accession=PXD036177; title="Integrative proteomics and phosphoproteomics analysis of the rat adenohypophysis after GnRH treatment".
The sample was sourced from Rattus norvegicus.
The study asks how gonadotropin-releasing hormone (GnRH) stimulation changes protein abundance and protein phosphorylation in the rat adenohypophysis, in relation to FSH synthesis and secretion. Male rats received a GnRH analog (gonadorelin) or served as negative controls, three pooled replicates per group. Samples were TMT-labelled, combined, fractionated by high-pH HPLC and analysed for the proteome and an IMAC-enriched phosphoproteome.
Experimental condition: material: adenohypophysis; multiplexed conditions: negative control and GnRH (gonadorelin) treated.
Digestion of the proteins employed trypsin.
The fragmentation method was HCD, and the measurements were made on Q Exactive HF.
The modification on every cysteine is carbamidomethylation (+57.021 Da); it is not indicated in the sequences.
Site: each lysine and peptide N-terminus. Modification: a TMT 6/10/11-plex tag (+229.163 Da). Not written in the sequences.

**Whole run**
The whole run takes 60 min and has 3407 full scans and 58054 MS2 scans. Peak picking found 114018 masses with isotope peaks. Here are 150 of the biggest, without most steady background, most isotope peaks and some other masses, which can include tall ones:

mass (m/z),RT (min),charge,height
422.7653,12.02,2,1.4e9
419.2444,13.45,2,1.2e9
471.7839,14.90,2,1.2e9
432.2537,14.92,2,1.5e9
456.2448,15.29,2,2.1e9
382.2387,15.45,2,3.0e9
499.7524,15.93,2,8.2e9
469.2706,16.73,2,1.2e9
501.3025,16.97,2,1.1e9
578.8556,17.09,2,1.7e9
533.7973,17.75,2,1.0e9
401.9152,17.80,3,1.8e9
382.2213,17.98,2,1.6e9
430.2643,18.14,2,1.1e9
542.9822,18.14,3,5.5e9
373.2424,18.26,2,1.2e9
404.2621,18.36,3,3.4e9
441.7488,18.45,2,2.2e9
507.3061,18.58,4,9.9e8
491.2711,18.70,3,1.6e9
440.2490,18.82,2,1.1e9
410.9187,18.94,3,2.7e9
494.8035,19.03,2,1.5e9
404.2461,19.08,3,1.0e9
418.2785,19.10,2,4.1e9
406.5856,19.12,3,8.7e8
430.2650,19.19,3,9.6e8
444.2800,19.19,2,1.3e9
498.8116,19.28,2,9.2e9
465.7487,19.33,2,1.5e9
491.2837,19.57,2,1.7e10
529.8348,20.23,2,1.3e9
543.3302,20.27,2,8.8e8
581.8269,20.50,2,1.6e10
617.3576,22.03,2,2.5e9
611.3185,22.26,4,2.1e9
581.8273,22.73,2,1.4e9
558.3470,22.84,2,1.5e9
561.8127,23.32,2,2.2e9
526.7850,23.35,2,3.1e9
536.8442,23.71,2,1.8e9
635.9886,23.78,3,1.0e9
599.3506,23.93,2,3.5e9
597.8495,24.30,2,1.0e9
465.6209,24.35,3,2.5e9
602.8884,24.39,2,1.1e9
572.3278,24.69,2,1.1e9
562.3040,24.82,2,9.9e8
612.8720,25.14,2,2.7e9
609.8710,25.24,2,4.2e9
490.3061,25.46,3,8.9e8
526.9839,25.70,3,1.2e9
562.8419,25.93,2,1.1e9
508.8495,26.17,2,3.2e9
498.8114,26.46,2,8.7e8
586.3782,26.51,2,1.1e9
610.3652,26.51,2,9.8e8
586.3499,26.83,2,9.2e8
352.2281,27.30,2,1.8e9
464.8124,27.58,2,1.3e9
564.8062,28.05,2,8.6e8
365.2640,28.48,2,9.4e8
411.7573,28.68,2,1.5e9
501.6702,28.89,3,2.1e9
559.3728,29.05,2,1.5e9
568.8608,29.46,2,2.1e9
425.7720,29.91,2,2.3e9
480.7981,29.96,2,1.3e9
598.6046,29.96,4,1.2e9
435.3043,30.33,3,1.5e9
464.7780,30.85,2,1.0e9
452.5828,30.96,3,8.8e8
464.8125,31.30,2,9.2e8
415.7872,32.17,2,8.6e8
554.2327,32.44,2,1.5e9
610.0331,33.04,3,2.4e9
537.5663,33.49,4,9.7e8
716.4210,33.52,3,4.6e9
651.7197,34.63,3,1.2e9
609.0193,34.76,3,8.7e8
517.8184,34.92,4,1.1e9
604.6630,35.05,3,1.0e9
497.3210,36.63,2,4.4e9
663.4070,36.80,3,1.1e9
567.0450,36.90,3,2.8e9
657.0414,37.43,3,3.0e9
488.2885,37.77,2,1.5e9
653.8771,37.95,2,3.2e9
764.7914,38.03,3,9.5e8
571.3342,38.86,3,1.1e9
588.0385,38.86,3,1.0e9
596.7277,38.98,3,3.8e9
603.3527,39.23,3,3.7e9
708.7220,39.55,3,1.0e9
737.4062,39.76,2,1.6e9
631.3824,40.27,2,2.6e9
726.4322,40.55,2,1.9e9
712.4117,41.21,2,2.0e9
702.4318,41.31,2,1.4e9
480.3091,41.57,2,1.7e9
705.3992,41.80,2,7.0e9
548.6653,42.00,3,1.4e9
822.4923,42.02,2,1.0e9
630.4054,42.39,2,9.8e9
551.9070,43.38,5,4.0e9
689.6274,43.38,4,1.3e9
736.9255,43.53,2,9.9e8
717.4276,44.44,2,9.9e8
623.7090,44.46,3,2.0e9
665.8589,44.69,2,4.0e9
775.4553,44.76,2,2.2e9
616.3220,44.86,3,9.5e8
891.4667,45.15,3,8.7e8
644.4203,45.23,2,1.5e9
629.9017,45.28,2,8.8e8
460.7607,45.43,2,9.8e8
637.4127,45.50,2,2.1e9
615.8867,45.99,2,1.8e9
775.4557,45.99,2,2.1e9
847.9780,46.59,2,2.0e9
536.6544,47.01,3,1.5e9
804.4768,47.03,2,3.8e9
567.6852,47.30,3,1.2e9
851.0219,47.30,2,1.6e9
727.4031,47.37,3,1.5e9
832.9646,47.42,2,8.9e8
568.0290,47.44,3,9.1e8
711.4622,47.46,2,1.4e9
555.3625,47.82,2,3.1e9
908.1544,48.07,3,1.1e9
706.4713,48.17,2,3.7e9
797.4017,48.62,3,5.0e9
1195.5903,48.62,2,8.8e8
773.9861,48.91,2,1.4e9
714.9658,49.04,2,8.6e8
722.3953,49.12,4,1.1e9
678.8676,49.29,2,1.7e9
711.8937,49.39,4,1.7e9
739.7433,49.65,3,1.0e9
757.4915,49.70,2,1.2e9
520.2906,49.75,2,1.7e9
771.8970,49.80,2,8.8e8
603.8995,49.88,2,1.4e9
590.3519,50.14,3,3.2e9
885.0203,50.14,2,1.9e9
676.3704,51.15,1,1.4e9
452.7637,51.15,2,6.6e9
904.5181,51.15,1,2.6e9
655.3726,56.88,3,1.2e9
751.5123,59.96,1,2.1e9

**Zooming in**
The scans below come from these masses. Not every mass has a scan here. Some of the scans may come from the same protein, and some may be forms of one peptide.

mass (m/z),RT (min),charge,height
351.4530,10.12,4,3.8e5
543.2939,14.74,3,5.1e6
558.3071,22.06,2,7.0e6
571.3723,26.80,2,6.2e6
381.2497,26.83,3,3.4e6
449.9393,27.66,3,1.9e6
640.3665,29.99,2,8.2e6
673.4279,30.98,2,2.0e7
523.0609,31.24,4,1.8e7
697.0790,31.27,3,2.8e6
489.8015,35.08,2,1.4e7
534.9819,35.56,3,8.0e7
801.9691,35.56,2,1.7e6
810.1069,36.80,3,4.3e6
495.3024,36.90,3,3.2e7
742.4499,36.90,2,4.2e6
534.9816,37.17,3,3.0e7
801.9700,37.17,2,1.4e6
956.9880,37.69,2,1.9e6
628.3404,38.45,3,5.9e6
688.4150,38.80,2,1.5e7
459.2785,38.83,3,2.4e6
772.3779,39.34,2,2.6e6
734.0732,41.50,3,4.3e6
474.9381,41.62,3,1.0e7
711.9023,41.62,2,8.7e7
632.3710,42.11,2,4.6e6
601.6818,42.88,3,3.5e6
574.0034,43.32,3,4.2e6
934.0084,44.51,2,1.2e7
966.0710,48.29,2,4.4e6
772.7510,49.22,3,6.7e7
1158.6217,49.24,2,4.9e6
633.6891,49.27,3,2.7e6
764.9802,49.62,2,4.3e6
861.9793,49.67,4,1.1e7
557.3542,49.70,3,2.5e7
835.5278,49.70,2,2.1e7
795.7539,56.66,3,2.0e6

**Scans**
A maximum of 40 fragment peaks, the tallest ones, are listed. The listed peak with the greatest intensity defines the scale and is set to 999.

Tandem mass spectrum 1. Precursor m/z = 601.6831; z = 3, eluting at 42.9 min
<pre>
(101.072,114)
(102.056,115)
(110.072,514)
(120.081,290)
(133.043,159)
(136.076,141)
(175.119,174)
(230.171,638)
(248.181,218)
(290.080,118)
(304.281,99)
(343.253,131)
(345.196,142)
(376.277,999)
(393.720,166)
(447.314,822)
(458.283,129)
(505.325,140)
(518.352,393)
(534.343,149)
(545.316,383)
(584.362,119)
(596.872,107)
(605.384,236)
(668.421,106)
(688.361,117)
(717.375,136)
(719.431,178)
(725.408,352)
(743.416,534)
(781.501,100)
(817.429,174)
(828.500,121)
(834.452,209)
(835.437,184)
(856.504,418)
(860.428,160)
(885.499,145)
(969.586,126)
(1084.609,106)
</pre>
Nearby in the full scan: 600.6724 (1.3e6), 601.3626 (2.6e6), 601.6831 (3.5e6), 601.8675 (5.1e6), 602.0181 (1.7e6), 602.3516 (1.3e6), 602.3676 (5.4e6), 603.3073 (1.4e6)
ID: DLSPTLLDNSAAK
Reliability: 99%
Protein: CTTNBP2 N-terminal like (Cttnbp2nl, A0ABK0LXY2)
Peak identities: whole tag (230.171), b1 (345.196), y1 (376.277), y2 (447.314), b2 (458.283), y3 (518.352), b3 (545.316), y4 (605.384), y5 (719.431), b5-18 (725.408), b5 (743.416), y6-17 (817.429), a6 (828.500), y6 (834.452), b6 (856.504), b7 (969.586), b8 (1084.609)

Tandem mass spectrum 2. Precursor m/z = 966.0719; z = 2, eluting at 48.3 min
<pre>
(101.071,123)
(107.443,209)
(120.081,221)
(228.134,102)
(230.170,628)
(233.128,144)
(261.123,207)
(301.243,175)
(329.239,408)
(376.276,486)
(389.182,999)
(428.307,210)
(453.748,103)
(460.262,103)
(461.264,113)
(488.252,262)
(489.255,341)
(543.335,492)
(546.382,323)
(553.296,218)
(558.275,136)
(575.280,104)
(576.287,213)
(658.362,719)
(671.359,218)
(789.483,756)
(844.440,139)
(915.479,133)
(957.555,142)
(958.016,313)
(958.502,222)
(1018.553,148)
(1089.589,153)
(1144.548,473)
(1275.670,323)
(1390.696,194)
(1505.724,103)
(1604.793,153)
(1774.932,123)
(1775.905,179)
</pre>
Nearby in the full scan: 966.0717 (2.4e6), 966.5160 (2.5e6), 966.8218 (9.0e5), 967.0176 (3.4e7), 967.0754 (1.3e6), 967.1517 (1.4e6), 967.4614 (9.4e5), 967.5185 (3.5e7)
ID: GVLSALTNAVQNTGK
Reliability: 55%
Alternative assignments: REVETLRAELEK (15%); VGLSALTNAVQNTGK (5%)
Protein: Family with sequence similarity 114, member A1 (Fam114a1, A0A8I5ZXD6), if the peptide is right
Peak identities (best match): Imm-Q (101.071), whole tag (230.170), y1 (376.276), precursor-17^2+ (957.555)
Likely interfering peptide: VVDDWANDGWGLK, charge 2, m/z 967.02; its peaks: b2 (428.307), b3 (543.335), y3 (546.382), b4 (658.362), y5 (789.483), b5 (844.440), b6 (915.479), y7 (1018.553), y8 (1089.589), b8 (1144.548), y9 (1275.670), y10 (1390.696), y11 (1505.724), y12 (1604.793)

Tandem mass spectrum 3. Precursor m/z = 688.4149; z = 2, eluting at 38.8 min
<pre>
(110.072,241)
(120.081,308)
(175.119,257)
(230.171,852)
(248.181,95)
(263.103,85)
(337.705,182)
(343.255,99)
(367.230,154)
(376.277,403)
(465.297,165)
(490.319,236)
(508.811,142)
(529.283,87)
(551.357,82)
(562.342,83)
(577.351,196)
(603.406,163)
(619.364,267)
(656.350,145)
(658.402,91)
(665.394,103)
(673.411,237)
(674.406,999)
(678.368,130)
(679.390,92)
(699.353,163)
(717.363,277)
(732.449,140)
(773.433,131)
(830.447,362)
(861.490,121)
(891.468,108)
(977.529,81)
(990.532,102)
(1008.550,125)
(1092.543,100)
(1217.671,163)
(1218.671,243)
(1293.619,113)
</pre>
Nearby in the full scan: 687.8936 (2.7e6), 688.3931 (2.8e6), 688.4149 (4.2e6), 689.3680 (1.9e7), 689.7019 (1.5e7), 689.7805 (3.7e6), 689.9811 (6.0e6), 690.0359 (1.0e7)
ID: LSLDDVQK
Reliability: 90%
Protein: Nipped-B protein (Nipbl, A0A0G2K0J4)
Peak identities: whole tag (230.171), b1 (343.255), y1 (376.277), y3 (603.406), b4 (658.402), b5 (773.433)

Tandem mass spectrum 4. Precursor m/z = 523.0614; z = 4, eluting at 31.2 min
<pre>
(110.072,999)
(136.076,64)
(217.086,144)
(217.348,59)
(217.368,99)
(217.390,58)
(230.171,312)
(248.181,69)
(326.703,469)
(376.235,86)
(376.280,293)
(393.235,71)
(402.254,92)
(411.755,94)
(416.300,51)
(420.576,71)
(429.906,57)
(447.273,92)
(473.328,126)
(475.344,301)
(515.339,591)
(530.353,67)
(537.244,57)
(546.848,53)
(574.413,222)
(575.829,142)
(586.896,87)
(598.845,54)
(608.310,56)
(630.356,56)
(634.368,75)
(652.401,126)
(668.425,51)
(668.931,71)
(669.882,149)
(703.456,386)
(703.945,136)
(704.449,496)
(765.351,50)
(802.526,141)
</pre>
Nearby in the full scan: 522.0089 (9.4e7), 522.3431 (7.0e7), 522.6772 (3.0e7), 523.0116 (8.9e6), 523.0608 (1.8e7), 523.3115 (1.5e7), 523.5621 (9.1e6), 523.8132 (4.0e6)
ID: TALHVAAAEGHVEVVK
Reliability: 98%
Protein: Glutaminase kidney isoform, mitochondrial (Gls, P13264)
Peak identities: Imm-H (110.072), whole tag (230.171), b4^2+ (326.703), b5^2+ (376.235), y1 (376.280), b2 (402.254), b6^2+ (411.755), b11^3+ (429.906), b7^2+ (447.273), y2 (475.344), b3 (515.339), y3 (574.413), b10^2+ (575.829), y9^2+ (598.845), y10^2+ (634.368), b4 (652.401), y11^2+ (669.882), y4 (703.456), y5 (802.526)

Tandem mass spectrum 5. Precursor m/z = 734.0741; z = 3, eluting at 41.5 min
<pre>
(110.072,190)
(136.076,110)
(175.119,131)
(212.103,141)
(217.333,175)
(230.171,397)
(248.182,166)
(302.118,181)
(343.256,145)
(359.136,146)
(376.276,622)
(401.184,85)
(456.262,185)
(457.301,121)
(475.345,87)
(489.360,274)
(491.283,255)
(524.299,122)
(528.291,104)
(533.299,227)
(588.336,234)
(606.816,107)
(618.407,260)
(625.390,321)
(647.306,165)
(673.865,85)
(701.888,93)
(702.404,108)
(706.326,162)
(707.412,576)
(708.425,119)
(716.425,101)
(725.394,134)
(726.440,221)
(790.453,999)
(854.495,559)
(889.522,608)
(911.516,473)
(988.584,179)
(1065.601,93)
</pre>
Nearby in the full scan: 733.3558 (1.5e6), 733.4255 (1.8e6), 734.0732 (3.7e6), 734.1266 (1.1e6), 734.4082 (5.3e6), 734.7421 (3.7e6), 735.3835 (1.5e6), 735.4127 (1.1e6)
ID: IGGPATQGPGM(ox)VVGDELK
Reliability: 95%
Alternative assignments: IGGPATQGP(ox)GMVVGDELK (5%)
Same sequence; the site is what is uncertain.
Protein: Protein transport protein SEC23 (Sec23a, F7F6X6)
Peak identities (best match): int(GGP) (212.103), whole tag (230.171), int(PGM(ox)) (302.118), b1 (343.256), int(GPGM(ox)) (359.136), y1 (376.276), int(PGM(ox)V) (401.184), b3 (457.301), y2 (489.360), y3 (618.407), b5 (625.390), y11^2+ (673.865), b6-18 (708.425), b6 (726.440), y5 (790.453), b7 (854.495), y6 (889.522), b8 (911.516), y7 (988.584), b10 (1065.601)

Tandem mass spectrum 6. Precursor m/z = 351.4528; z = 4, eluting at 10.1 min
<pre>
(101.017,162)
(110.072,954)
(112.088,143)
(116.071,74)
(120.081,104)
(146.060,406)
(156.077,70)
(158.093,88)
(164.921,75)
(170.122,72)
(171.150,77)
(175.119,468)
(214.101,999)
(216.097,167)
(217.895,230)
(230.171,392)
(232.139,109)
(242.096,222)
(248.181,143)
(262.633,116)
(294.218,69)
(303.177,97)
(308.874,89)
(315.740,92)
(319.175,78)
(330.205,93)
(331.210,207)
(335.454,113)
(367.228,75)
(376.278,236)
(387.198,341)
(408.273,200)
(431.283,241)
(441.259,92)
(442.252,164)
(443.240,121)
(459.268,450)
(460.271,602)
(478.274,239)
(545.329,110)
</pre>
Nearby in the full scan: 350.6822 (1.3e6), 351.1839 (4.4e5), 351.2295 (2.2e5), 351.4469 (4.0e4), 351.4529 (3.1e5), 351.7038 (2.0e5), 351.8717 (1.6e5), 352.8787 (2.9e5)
ID: KDLHM(ox)ER
Reliability: 55%
Protein: GTP-binding protein Rheb (Rheb, Q62639), if the peptide is right
Peak identities: Imm-H (110.072), Imm-R-17 (112.088), y1-17 (158.093), y1 (175.119), whole tag (230.171), b1^2+ (294.218), precursor-64^4+ (335.454), y3-64 (387.198), b3^2+ (408.273)

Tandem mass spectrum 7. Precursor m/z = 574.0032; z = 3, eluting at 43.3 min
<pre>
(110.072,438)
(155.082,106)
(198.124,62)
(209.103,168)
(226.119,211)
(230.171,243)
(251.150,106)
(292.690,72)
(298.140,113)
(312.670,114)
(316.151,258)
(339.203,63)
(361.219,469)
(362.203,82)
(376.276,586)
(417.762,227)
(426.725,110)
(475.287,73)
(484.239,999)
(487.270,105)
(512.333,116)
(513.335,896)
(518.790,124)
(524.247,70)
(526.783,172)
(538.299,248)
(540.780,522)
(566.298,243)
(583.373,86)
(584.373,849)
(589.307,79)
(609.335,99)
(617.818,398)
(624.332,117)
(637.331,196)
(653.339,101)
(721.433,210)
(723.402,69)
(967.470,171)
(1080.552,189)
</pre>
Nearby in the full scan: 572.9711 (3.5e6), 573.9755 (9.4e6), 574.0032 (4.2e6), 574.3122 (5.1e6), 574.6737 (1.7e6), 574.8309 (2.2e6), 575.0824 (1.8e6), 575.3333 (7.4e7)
ID: unassigned

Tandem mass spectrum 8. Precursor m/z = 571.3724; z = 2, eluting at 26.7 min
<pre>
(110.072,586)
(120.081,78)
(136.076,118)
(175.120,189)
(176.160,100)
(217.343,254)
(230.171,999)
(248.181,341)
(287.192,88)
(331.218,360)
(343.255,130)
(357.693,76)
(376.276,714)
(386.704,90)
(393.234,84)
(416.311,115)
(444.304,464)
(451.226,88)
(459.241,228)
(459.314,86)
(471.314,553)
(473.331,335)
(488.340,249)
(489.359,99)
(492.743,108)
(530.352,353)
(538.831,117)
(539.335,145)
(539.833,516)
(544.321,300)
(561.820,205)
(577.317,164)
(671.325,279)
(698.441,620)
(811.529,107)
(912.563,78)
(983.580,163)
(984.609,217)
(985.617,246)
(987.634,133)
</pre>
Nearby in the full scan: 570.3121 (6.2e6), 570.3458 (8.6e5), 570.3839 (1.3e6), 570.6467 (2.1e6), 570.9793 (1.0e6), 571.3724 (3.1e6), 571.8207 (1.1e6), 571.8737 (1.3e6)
ID: TLPAGPK
Reliability: 98%
Protein: U3 small nucleolar RNA-associated protein 18 homolog (Utp18, A0A8I5ZPJ9)
Peak identities: whole tag (230.171), b1 (331.218), y1 (376.276), a2 (416.311), b2 (444.304), y2 (473.331), y3 (530.352), y5 (698.441), y6 (811.529)

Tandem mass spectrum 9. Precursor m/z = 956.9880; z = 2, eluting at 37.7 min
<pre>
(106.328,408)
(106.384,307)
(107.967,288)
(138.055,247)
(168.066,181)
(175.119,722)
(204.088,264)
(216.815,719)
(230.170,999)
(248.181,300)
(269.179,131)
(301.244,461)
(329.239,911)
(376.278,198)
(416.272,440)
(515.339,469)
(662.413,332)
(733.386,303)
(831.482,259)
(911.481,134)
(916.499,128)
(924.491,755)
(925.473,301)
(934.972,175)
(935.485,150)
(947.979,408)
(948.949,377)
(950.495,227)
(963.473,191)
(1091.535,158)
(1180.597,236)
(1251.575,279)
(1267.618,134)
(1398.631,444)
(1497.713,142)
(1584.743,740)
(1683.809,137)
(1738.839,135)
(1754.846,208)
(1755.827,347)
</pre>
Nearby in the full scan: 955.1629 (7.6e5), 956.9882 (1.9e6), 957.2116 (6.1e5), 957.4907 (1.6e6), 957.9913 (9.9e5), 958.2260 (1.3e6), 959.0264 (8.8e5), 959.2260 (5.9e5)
ID: VSVFCQTESIQTER
Reliability: 99%
Protein: CTTNBP2 N-terminal like (Cttnbp2nl, A0ABK0LXY2)
Peak identities: y1 (175.119), whole tag (230.170), a1 (301.244), b1 (329.239), b2 (416.272), b3 (515.339), b4 (662.413), y6 (733.386), precursor-18^2+ (947.979), b6 (950.495), y8 (963.473), y9 (1091.535), b8 (1180.597), y10 (1251.575), b9 (1267.618), y11 (1398.631), y12 (1497.713), y13 (1584.743), b13 (1738.839)

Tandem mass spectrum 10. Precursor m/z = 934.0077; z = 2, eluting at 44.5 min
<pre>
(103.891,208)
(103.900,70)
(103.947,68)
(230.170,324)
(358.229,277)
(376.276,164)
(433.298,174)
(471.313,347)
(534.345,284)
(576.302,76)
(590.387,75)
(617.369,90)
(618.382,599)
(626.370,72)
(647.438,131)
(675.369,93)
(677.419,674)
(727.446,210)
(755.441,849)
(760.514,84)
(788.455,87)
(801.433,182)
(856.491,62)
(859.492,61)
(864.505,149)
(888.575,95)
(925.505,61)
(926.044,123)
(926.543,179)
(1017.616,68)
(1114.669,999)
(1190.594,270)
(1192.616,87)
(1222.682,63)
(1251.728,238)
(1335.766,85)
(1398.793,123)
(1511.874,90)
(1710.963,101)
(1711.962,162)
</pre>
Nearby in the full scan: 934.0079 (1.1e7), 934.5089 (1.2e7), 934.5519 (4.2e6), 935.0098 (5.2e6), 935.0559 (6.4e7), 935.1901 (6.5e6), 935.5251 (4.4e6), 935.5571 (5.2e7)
ID: TMNVLAESDPGFK
Reliability: 98%
Protein: Family with sequence similarity 114, member A1 (Fam114a1, A0A8I5ZXD6)
Peak identities: whole tag (230.170), y1 (376.276), b3 (576.302), b4 (675.369), y4 (677.419), b5 (788.455), b6 (859.492), b9 (1190.594)

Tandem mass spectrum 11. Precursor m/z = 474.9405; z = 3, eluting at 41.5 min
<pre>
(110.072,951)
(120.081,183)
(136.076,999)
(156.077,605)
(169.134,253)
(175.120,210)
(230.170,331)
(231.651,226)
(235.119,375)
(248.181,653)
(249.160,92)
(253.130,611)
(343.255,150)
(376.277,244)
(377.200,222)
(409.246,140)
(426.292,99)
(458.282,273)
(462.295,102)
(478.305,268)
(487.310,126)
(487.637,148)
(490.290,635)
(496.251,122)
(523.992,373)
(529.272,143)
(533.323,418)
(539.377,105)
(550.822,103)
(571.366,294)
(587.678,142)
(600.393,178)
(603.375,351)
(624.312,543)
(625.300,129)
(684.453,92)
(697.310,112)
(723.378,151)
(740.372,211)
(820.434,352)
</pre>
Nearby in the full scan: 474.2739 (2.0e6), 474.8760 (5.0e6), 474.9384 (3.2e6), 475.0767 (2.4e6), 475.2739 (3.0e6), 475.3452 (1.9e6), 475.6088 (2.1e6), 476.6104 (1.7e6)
ID: M(ox)ILPVGASSFR
Reliability: 99%
Protein: Alpha-enolase (Eno1, P04764)
Peak identities: Imm-F (120.081), y1 (175.120), whole tag (230.170), b2-64 (426.292), a2 (462.295), b2 (490.290), y4 (496.251), b3-64 (539.377), b3 (603.375), y6 (624.312), y7 (723.378), y8 (820.434)

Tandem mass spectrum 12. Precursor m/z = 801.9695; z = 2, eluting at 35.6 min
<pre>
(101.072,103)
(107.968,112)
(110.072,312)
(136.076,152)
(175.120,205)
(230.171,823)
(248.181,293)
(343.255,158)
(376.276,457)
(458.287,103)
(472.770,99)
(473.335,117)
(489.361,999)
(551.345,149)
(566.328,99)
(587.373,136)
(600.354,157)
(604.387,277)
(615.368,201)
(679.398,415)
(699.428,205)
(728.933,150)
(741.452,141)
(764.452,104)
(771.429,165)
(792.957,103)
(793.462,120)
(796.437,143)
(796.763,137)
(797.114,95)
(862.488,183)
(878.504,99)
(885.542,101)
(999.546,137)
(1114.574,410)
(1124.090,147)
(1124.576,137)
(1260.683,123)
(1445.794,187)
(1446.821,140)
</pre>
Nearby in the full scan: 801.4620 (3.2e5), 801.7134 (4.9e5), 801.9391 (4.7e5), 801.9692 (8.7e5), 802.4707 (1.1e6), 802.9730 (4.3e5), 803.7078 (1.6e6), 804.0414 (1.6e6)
ID: IGAEVYHN(deam)LK
Reliability: 99%
Protein: Alpha-enolase (Eno1, P04764)
Peak identities: Imm-H (110.072), Imm-Y (136.076), whole tag (230.171), b1 (343.255), y1 (376.276), y2 (489.361), b4 (600.354), y3 (604.387), b5 (699.428), y4 (741.452), precursor-18^2+ (792.957), precursor-17^2+ (793.462), b6 (862.488), b7 (999.546), b8 (1114.574), y9 (1260.683)

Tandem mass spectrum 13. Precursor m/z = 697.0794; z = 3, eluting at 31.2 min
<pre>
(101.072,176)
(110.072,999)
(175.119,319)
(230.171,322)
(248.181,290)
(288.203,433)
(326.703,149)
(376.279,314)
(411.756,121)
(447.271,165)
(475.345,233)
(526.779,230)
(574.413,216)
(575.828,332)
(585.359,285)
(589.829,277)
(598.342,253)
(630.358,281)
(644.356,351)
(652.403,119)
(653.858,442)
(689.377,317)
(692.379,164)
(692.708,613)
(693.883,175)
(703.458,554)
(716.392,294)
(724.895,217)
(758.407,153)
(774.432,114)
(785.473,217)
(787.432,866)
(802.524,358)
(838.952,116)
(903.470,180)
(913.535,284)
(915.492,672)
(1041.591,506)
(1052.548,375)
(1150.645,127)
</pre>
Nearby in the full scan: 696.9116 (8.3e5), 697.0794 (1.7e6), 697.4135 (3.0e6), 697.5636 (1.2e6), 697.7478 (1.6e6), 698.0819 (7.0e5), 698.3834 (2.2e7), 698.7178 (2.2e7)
Same neutral mass as scan 4, at another charge and at about the same time. Shared peaks include that scan's b6^2+, b7^2+, b10^2+, y1, y2, y3, y4 and y5.
ID: TALHVAAAEGHVEVVK
Reliability: 99%
Protein: Glutaminase kidney isoform, mitochondrial (Gls, P13264)
Peak identities: Imm-H (110.072), whole tag (230.171), b4^2+ (326.703), y1 (376.279), b6^2+ (411.756), b7^2+ (447.271), y2 (475.345), y3 (574.413), b10^2+ (575.828), b11^2+ (644.356), b4 (652.403), b12^2+ (693.883), y4 (703.458), b13^2+ (758.407), y5 (802.524), b10 (1150.645)

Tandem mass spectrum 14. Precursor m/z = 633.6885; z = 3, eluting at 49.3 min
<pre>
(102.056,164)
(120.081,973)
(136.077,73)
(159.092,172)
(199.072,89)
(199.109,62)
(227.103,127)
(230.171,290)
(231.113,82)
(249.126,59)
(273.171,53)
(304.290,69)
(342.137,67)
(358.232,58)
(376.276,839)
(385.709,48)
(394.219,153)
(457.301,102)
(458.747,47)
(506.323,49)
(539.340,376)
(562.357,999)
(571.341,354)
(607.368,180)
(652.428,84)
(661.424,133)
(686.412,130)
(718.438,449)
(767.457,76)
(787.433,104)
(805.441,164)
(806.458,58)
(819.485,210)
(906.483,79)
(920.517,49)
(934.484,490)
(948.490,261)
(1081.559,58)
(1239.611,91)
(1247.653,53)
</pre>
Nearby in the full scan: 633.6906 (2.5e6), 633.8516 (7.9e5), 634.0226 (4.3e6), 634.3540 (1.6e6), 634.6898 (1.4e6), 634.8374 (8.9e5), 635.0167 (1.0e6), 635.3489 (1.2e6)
ID: YITPDQ(deam)LADLYK
Reliability: 98%
Protein: Alpha-enolase (Eno1, P04764)
Peak identities: Imm-Y (136.077), whole tag (230.171), y1 (376.276), b2 (506.323), y2 (539.340), b3 (607.368), y3 (652.428), b4-18 (686.412), y4 (767.457), b6 (948.490), b9 (1247.653)

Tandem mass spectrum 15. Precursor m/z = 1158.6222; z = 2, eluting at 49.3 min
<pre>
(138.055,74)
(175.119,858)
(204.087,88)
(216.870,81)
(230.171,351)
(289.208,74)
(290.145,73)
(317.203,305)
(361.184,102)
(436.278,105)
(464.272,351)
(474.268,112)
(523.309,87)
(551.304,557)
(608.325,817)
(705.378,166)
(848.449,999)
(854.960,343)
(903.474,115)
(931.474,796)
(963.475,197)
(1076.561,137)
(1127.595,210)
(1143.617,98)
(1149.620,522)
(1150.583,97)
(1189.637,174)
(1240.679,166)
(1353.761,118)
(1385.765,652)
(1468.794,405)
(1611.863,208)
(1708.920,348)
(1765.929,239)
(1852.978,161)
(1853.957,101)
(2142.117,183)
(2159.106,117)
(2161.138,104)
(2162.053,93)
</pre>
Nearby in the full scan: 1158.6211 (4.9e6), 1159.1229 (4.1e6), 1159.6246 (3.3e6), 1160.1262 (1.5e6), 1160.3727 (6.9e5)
ID: SFSGPPEPVLLDSSSILADR
Reliability: 99%
Protein: Protein transport protein SEC23 (Sec23a, F7F6X6)
Peak identities: y1 (175.119), whole tag (230.171), a1 (289.208), y2 (290.145), b1 (317.203), y3 (361.184), a2 (436.278), b2 (464.272), y4 (474.268), a3 (523.309), b3 (551.304), b4 (608.325), b5 (705.378), y8 (848.449), y16^2+ (854.960), a7 (903.474), b7 (931.474), y9 (963.475), y10 (1076.561), b9 (1127.595), precursor-18^2+ (1149.620), y11 (1189.637), b10 (1240.679), b11 (1353.761), y13 (1385.765), b12 (1468.794), y15 (1611.863), y16 (1708.920), y17 (1765.929), y18 (1852.978), b19 (2142.117)

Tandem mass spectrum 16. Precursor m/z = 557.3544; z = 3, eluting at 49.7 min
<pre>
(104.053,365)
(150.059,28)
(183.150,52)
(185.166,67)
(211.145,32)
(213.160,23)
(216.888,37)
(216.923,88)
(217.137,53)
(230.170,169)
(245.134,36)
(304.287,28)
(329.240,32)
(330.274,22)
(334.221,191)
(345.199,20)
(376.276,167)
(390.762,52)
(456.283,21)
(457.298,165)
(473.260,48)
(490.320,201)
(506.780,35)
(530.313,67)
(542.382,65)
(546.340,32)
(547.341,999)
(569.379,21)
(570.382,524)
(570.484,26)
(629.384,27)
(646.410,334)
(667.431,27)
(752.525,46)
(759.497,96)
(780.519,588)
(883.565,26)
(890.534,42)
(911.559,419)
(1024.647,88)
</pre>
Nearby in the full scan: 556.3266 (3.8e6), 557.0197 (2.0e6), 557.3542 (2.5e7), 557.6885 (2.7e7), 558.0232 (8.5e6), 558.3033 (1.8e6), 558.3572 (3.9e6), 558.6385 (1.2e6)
ID: VQIPIMLVGNK
Reliability: 99%
Protein: GTP-binding protein Rheb (Rheb, Q62639)
Peak identities: Imm-M (104.053), int(IP-28) (183.150), int(LV-28) (185.166), int(IP) (211.145), int(LV) (213.160), int(IM-28) (217.137), whole tag (230.170), int(IM) (245.134), b1 (329.240), y1 (376.276), b2 (457.298), y2 (490.320), y3-17 (530.313), a3 (542.382), y3 (547.341), b3 (570.382), y4-17 (629.384), y4 (646.410), b4 (667.431), a5 (752.525), y5 (759.497), b5 (780.519), a6 (883.565), y6 (890.534), b6 (911.559), b7 (1024.647)

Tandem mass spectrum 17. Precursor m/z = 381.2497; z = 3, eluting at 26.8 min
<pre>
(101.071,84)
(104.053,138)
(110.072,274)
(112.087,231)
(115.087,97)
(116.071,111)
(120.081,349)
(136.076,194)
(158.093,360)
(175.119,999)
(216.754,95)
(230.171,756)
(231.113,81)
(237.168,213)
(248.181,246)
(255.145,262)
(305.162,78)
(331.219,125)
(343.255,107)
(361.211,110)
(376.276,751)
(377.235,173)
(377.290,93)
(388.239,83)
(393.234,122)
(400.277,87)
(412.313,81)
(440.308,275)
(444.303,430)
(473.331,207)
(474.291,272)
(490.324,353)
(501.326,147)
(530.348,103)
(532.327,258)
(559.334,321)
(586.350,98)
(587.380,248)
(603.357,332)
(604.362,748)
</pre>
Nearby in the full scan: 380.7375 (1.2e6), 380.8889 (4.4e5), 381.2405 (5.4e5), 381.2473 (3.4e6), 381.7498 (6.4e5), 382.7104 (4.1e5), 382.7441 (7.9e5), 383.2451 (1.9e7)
The same neutral mass as scan 8, in a different charge state and at about the same time. Recurring here: that scan's b1, b2, y1, y2 and y3.
ID: TLPAGPK
Reliability: 95%
Protein: U3 small nucleolar RNA-associated protein 18 homolog (Utp18, A0A8I5ZPJ9)
Peak identities: whole tag (230.171), y2^2+ (237.168), b1 (331.219), y1 (376.276), b2 (444.303), y2 (473.331), y3 (530.348)

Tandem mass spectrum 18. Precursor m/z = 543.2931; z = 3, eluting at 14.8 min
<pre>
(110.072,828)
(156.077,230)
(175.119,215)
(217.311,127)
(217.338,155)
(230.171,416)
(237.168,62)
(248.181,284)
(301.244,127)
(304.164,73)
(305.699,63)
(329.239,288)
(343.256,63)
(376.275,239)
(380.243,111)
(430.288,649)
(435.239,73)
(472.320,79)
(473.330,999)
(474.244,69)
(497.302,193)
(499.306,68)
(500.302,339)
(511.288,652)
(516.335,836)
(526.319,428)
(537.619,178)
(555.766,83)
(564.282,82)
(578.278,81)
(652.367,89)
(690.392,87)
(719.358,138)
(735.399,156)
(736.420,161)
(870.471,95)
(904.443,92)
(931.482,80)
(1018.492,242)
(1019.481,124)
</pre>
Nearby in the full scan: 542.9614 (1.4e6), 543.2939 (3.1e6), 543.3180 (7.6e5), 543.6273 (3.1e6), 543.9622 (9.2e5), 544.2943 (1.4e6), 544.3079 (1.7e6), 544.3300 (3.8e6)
ID: LCSEQGNHPK
Reliability: 98%
Protein: Myosin-10 (Myh11, A0A8I6A8G7)
Peak identities: Imm-H (110.072), whole tag (230.171), y2^2+ (237.168), y3^2+ (305.699), b1 (343.256), y1 (376.275), y2 (473.330), precursor-17^3+ (537.619), b8^2+ (578.278), b4 (719.358), b6 (904.443), b7 (1018.492)

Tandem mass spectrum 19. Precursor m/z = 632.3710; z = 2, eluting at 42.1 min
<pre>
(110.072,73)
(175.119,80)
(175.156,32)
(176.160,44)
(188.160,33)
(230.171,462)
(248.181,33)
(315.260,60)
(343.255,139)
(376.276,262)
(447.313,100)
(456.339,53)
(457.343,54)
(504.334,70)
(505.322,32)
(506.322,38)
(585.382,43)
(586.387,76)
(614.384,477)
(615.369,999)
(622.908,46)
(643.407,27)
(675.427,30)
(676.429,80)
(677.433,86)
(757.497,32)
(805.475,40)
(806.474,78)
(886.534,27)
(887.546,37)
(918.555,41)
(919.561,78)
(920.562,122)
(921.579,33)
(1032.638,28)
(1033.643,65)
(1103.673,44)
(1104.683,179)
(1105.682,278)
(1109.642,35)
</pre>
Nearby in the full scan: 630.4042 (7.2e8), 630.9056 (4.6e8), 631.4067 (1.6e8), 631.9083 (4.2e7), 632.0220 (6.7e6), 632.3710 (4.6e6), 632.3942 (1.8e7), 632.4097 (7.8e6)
ID: TVSLSQMLR
Reliability: 60%
Protein: Family with sequence similarity 114, member A1 (Fam114a1, A0A8I5ZXD6), if the peptide is right
Peak identities: y1 (175.119), whole tag (230.171)

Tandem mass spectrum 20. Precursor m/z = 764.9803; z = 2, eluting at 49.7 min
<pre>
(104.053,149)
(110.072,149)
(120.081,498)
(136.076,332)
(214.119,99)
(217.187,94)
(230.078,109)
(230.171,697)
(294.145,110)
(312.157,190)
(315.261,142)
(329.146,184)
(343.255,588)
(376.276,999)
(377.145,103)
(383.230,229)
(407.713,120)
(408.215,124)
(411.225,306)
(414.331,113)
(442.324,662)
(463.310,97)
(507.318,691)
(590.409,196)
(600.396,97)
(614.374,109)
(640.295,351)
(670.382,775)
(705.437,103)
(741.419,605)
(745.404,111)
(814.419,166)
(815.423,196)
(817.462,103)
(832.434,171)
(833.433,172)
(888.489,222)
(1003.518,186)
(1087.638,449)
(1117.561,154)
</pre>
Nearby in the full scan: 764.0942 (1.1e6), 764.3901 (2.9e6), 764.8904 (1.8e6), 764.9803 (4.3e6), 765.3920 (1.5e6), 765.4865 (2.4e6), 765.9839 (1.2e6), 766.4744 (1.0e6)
ID: LVPWVDTIK
Reliability: 99%
Protein: Nipped-B protein (Nipbl, A0A0G2K0J4)
Peak identities: whole tag (230.171), a1 (315.261), b1 (343.255), y1 (376.276), a2 (414.331), b2 (442.324), y3 (590.409), y4 (705.437), y7 (1087.638)

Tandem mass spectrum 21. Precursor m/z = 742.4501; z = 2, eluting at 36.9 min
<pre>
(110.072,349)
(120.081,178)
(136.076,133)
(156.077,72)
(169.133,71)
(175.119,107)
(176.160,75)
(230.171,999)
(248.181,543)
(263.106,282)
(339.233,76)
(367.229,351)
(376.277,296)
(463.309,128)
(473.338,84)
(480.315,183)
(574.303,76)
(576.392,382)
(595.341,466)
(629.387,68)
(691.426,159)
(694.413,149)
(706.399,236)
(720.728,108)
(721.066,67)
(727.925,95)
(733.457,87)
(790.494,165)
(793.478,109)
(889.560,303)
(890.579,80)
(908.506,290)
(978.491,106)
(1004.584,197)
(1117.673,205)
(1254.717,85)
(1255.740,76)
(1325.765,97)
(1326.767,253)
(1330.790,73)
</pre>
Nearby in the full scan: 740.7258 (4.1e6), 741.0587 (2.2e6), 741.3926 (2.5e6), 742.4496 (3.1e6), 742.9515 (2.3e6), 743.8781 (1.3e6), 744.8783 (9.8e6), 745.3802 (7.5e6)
ID: HLDVVDLSK
Reliability: 99%
Protein: Leucine-rich repeat-containing protein 57 (Lrrc57, Q5FVI3)
Peak identities: Imm-H (110.072), whole tag (230.171), a1 (339.233), b1 (367.229), y1 (376.277), y2 (463.309), b2 (480.315), y3 (576.392), b3 (595.341), y4 (691.426), b4 (694.413), y5 (790.494), b5 (793.478), y6 (889.560), b6 (908.506), y7 (1004.584), y8 (1117.673)

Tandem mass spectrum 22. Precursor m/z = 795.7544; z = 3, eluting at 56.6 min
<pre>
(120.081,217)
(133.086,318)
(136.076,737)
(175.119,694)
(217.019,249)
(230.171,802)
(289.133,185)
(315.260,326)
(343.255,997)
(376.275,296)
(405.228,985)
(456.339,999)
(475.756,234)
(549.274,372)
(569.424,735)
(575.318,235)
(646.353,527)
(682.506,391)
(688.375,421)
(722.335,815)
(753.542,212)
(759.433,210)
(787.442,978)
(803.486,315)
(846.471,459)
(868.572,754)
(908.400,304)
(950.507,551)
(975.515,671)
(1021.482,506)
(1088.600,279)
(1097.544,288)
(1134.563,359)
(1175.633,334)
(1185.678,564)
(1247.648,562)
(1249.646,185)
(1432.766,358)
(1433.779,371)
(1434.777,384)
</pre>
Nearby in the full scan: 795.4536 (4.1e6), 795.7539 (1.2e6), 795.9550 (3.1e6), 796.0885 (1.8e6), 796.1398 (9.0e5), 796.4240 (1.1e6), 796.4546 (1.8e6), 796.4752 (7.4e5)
ID: TVEEVYM(ox)LSIESLAEVTAR
Reliability: 99%
Protein: Family with sequence similarity 114, member A1 (Fam114a1, A0A8I5ZXD6)
Peak identities: Imm-Y (136.076), y1 (175.119), whole tag (230.171), y5 (575.318), y6 (646.353), b4 (688.375), y7 (759.433), b5 (787.442), y8 (846.471), b6 (950.507), y9 (975.515), y10 (1088.600), b7 (1097.544), y11 (1175.633)

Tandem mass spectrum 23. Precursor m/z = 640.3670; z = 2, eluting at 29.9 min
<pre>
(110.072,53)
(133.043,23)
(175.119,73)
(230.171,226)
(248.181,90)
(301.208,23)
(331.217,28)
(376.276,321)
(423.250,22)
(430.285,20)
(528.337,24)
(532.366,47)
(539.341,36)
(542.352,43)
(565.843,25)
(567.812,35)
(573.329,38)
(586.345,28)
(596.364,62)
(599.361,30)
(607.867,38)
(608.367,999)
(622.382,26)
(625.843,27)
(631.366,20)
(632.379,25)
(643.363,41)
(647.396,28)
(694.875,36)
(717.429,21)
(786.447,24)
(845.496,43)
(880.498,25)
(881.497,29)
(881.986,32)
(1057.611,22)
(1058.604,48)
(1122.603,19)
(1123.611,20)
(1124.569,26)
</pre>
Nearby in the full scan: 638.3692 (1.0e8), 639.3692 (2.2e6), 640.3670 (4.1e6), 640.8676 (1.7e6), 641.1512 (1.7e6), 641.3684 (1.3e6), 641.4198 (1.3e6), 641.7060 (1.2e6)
ID: TVSLSQM(ox)LR
Reliability: 90%
Protein: Family with sequence similarity 114, member A1 (Fam114a1, A0A8I5ZXD6)
Peak identities: y1 (175.119), whole tag (230.171), b1 (331.217), b2 (430.285), precursor-64^2+ (608.367), precursor-18^2+ (631.366), b5 (717.429), y7-64 (786.447), b6 (845.496)

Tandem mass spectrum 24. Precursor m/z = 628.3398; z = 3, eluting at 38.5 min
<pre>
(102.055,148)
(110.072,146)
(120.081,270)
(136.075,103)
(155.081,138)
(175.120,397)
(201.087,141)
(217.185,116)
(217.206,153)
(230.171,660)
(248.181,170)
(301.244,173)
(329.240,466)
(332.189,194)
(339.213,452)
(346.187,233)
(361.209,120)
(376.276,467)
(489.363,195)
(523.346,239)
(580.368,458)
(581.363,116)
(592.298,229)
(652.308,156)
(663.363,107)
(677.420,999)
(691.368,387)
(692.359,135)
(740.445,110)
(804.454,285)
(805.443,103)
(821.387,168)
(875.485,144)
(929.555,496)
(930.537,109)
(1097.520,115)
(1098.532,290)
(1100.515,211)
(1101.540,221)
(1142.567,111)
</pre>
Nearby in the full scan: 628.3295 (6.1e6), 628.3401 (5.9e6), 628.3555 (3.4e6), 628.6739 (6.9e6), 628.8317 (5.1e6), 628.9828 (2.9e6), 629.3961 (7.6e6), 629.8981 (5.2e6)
Against scan 10, the neutral mass is about 16.00 Da heavier. The peaks in common include scan 10's y1 and y4. Shifted by that mass: scan 10's b3 to 592.298, b4 to 691.368, b5 to 804.454, b6 to 875.485.
ID: TM(ox)NVLAESDPGFK
Reliability: 99%
Protein: Family with sequence similarity 114, member A1 (Fam114a1, A0A8I5ZXD6)
Peak identities: Imm-E (102.055), Imm-F (120.081), whole tag (230.171), y4^2+ (339.213), y1 (376.276), y2 (523.346), y3 (580.368), b3 (592.298), y4 (677.420), b4 (691.368), b5 (804.454), b6 (875.485)

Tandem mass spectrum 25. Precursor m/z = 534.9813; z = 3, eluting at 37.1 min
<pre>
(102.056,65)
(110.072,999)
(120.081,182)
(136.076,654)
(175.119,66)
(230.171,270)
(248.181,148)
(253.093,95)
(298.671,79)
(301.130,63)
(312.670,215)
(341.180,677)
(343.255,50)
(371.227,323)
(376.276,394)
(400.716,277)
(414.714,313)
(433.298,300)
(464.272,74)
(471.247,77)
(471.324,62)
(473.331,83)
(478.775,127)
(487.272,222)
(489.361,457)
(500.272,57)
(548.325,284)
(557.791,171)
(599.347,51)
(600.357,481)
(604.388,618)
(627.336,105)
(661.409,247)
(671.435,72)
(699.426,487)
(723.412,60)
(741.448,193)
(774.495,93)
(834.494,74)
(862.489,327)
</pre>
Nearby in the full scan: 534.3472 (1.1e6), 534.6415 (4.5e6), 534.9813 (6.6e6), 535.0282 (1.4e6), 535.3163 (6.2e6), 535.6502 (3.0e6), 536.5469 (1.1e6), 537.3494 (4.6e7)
The same neutral mass as scan 12, at another charge. Shared peaks include scan 12's b1, b4, b5, b6, y1, y2, y3 and y4.
ID: IGAEVYHN(deam)LK
Reliability: 99%
Protein: Alpha-enolase (Eno1, P04764)
Peak identities: Imm-E (102.056), Imm-H (110.072), Imm-Y (136.076), whole tag (230.171), int(HN(deam)) (253.093), int(YH) (301.130), b1 (343.255), y4^2+ (371.227), y1 (376.276), y2 (489.361), b8^2+ (557.791), b4 (600.357), y3 (604.388), a5 (671.435), b5 (699.426), y4 (741.448), a6 (834.494), b6 (862.489)

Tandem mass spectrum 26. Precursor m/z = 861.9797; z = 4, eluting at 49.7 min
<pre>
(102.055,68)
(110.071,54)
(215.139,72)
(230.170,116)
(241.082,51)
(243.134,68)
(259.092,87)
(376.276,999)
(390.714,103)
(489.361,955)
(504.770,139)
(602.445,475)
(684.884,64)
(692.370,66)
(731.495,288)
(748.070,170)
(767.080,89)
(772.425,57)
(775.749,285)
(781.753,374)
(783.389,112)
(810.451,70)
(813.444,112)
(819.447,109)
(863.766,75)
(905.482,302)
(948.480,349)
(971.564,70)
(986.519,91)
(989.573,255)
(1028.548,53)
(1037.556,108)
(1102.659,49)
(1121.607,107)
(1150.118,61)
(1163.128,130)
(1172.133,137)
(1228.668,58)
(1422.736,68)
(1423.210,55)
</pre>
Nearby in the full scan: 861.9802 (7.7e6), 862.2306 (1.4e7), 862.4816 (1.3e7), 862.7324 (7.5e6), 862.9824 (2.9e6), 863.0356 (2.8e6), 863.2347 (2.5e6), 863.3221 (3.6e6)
ID: FYQDLKDRDVTFSPATIEEELIK
Reliability: 90%
Protein: Mesencephalic astrocyte-derived neurotrophic factor (Manf, P0C5H9)
Peak identities: Imm-E (102.055), int(TI) (215.139), whole tag (230.170), int(EE-18) (241.082), int(IE) (243.134), int(EE) (259.092), y1 (376.276), y2 (489.361), y3 (602.445), b7^2+ (684.884), y4 (731.495), b15^3+ (748.070), b16^3+ (781.753), b4 (783.389), b17^3+ (819.447), b19^3+ (905.482), y6-18 (971.564), y6 (989.573), b13-18^2+ (1028.548), b13^2+ (1037.556), y7 (1102.659), b15^2+ (1121.607), b16-18^2+ (1163.128), b16^2+ (1172.133), b17^2+ (1228.668)

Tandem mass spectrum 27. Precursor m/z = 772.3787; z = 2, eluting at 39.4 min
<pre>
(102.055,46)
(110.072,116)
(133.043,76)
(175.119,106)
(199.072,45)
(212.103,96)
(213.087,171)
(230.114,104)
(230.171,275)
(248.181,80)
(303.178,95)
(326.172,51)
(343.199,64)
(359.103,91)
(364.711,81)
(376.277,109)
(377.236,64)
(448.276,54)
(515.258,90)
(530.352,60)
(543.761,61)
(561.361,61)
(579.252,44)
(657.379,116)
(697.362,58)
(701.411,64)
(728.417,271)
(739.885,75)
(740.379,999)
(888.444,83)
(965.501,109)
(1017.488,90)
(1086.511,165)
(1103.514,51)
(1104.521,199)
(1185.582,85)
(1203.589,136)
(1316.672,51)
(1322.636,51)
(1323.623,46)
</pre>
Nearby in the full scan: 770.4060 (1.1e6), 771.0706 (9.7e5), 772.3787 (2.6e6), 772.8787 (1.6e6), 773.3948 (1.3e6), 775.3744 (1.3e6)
ID: FALSAMDM(ox)EQR
Reliability: 90%
Protein: Glutaminase kidney isoform, mitochondrial (Gls, P13264)
Peak identities: Imm-E (102.055), y1 (175.119), whole tag (230.171), y2 (303.178), b1 (377.236), b2 (448.276), y4-64 (515.258), b3 (561.361), y4 (579.252), precursor-64^2+ (740.379), b7 (965.501), y10-64 (1103.514)

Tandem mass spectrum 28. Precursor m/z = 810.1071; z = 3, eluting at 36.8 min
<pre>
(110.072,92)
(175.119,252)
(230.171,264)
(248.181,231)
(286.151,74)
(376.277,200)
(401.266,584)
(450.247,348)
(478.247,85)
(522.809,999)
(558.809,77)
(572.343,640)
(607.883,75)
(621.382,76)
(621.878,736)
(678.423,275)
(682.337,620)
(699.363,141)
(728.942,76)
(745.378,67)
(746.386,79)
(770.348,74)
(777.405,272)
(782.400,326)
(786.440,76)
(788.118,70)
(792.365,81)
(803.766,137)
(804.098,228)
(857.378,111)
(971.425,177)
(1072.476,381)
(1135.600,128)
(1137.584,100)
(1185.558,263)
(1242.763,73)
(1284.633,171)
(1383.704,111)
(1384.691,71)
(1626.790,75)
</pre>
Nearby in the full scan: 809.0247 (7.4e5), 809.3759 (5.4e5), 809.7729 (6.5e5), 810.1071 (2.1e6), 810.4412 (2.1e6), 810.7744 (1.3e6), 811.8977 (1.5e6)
ID: KVDQDVVITNSYETAMR picked at isotope +1
Reliability: 99%
Protein: Nipped-B protein (Nipbl, A0A0G2K0J4)
Peak identities: y1 (175.119), whole tag (230.171), b3^2+ (401.266), y4 (478.247), b5^2+ (522.809), b6^2+ (572.343), b7^2+ (621.878), b8^2+ (678.423), b9^2+ (728.942), y6 (770.348), precursor-18^3+ (803.766), precursor-17^3+ (804.098), y7 (857.378), y8 (971.425), y9 (1072.476), y10 (1185.558), b7 (1242.763), y11 (1284.633), y12 (1383.704), y14 (1626.790)

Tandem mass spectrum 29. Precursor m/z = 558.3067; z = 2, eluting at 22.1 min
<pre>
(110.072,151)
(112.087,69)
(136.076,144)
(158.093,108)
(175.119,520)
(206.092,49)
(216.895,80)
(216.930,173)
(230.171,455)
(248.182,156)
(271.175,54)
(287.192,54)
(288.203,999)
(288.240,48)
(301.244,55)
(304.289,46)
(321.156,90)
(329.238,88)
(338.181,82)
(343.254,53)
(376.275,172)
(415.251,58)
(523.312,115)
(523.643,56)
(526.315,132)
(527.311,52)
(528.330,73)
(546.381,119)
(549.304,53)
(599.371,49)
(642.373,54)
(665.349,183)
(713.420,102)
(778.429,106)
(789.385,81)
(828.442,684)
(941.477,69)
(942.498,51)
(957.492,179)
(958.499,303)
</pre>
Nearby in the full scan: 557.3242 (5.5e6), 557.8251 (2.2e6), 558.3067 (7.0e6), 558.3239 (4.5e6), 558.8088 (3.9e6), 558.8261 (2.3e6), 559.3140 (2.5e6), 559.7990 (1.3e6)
ID: GYSQIYR
Reliability: 98%
Protein: Transmembrane protein 192 (Tmem192, Q5U1Y0)
Peak identities: Imm-R-17 (112.087), Imm-Y (136.076), y1-17 (158.093), y1 (175.119), whole tag (230.171), b1 (287.192), y2-17 (321.156), y2 (338.181), precursor-18^2+ (549.304), b4 (665.349), b5 (778.429)

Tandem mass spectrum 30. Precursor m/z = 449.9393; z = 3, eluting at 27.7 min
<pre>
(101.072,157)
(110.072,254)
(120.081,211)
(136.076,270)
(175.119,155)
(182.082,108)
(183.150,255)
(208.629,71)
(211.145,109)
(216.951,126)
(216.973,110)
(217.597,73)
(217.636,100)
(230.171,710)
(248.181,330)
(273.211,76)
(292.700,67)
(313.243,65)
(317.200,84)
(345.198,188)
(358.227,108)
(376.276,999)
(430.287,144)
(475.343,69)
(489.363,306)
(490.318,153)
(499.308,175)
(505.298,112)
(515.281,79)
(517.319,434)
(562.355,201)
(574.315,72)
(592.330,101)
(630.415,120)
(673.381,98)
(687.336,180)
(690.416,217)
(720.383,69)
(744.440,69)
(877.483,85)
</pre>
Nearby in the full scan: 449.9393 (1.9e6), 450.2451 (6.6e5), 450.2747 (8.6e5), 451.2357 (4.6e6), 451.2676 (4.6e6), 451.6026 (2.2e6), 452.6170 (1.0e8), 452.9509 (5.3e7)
ID: SLSLNNNK
Reliability: 99%
Protein: Leucine-rich repeat-containing protein 57 (Lrrc57, Q5FVI3)
Peak identities: whole tag (230.171), b1 (317.200), y1 (376.276), b2 (430.287), y2 (490.318), b3-18 (499.308), b3 (517.319), b5 (744.440)

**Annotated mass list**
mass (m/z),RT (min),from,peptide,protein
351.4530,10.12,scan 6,KDLHM(ox)ER (uncertain),"Rheb, if the peptide is right"
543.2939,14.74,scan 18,LCSEQGNHPK,Myh11
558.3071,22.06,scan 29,GYSQIYR,Tmem192
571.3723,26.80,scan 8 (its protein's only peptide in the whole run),TLPAGPK,Utp18 (rests on one peptide)
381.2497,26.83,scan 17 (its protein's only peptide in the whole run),TLPAGPK,Utp18 (rests on one peptide)
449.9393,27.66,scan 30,SLSLNNNK,Lrrc57
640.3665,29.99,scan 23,TVSLSQM(ox)LR,Fam114a1
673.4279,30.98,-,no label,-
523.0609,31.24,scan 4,TALHVAAAEGHVEVVK,Gls
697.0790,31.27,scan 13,TALHVAAAEGHVEVVK,Gls
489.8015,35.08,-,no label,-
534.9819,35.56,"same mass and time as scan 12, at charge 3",IGAEVYHN(deam)LK,Eno1
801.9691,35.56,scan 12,IGAEVYHN(deam)LK,Eno1
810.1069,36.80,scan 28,KVDQDVVITNSYETAMR picked at isotope +1,Nipbl
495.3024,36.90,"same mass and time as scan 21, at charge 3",HLDVVDLSK,Lrrc57
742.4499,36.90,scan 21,HLDVVDLSK,Lrrc57
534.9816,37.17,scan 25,IGAEVYHN(deam)LK,Eno1
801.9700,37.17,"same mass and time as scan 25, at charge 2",IGAEVYHN(deam)LK,Eno1
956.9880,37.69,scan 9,VSVFCQTESIQTER,Cttnbp2nl
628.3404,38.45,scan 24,TM(ox)NVLAESDPGFK,Fam114a1
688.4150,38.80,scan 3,LSLDDVQK,Nipbl
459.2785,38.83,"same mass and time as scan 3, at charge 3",LSLDDVQK,Nipbl
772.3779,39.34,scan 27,FALSAMDM(ox)EQR,Gls
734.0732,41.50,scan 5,IGGPATQGPGM(ox)VVGDELK (site uncertain),Sec23a
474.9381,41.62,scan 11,M(ox)ILPVGASSFR,Eno1
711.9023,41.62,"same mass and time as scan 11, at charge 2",M(ox)ILPVGASSFR,Eno1
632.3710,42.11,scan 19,TVSLSQMLR (uncertain),"Fam114a1, if the peptide is right"
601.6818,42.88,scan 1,DLSPTLLDNSAAK,Cttnbp2nl
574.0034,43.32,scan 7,no label,-
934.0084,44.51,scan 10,TMNVLAESDPGFK,Fam114a1
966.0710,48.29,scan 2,GVLSALTNAVQNTGK (uncertain),"Fam114a1, if the peptide is right"
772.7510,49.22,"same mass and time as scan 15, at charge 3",SFSGPPEPVLLDSSSILADR,Sec23a
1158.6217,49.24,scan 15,SFSGPPEPVLLDSSSILADR,Sec23a
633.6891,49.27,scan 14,YITPDQ(deam)LADLYK,Eno1
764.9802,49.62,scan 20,LVPWVDTIK,Nipbl
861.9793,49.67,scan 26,FYQDLKDRDVTFSPATIEEELIK,Manf
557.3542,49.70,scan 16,VQIPIMLVGNK,Rheb
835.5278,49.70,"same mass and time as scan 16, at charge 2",VQIPIMLVGNK,Rheb
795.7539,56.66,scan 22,TVEEVYM(ox)LSIESLAEVTAR,Fam114a1

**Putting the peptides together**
- Scans 1 and 9: 2 peptides of CTTNBP2 N-terminal like (Cttnbp2nl, A0ABK0LXY2). These scans cover residues 346-359 and 524-536 of its 676 residues.
- Scans 3, 20 and 28: 3 peptides of Nipped-B protein (Nipbl, A0A0G2K0J4). These scans cover residues 1002-1009, 1514-1530 and 2753-2761 of its 2798 residues.
- Scans 4, 13 and 27: 2 peptides of Glutaminase kidney isoform, mitochondrial (Gls, P13264). These scans cover residues 577-587 and 593-608 of its 674 residues.
- Scans 5 and 15: 2 peptides of Protein transport protein SEC23 (Sec23a, F7F6X6). These scans cover residues 290-307 and 627-646 of its 765 residues.
- Scans 10, 22, 23 and 24: 3 peptides of Family with sequence similarity 114, member A1 (Fam114a1, A0A8I5ZXD6). These scans cover residues 256-268, 277-285 and 457-475 of its 586 residues. Scans 2 and 19 may belong here too.
- Scans 11, 12, 14 and 25: 3 peptides of Alpha-enolase (Eno1, P04764). These scans cover residues 169-179, 184-193 and 270-281 of its 434 residues.
- Scans 21 and 30: 2 peptides of Leucine-rich repeat-containing protein 57 (Lrrc57, Q5FVI3). These scans cover residues 66-73 and 132-140 of its 239 residues.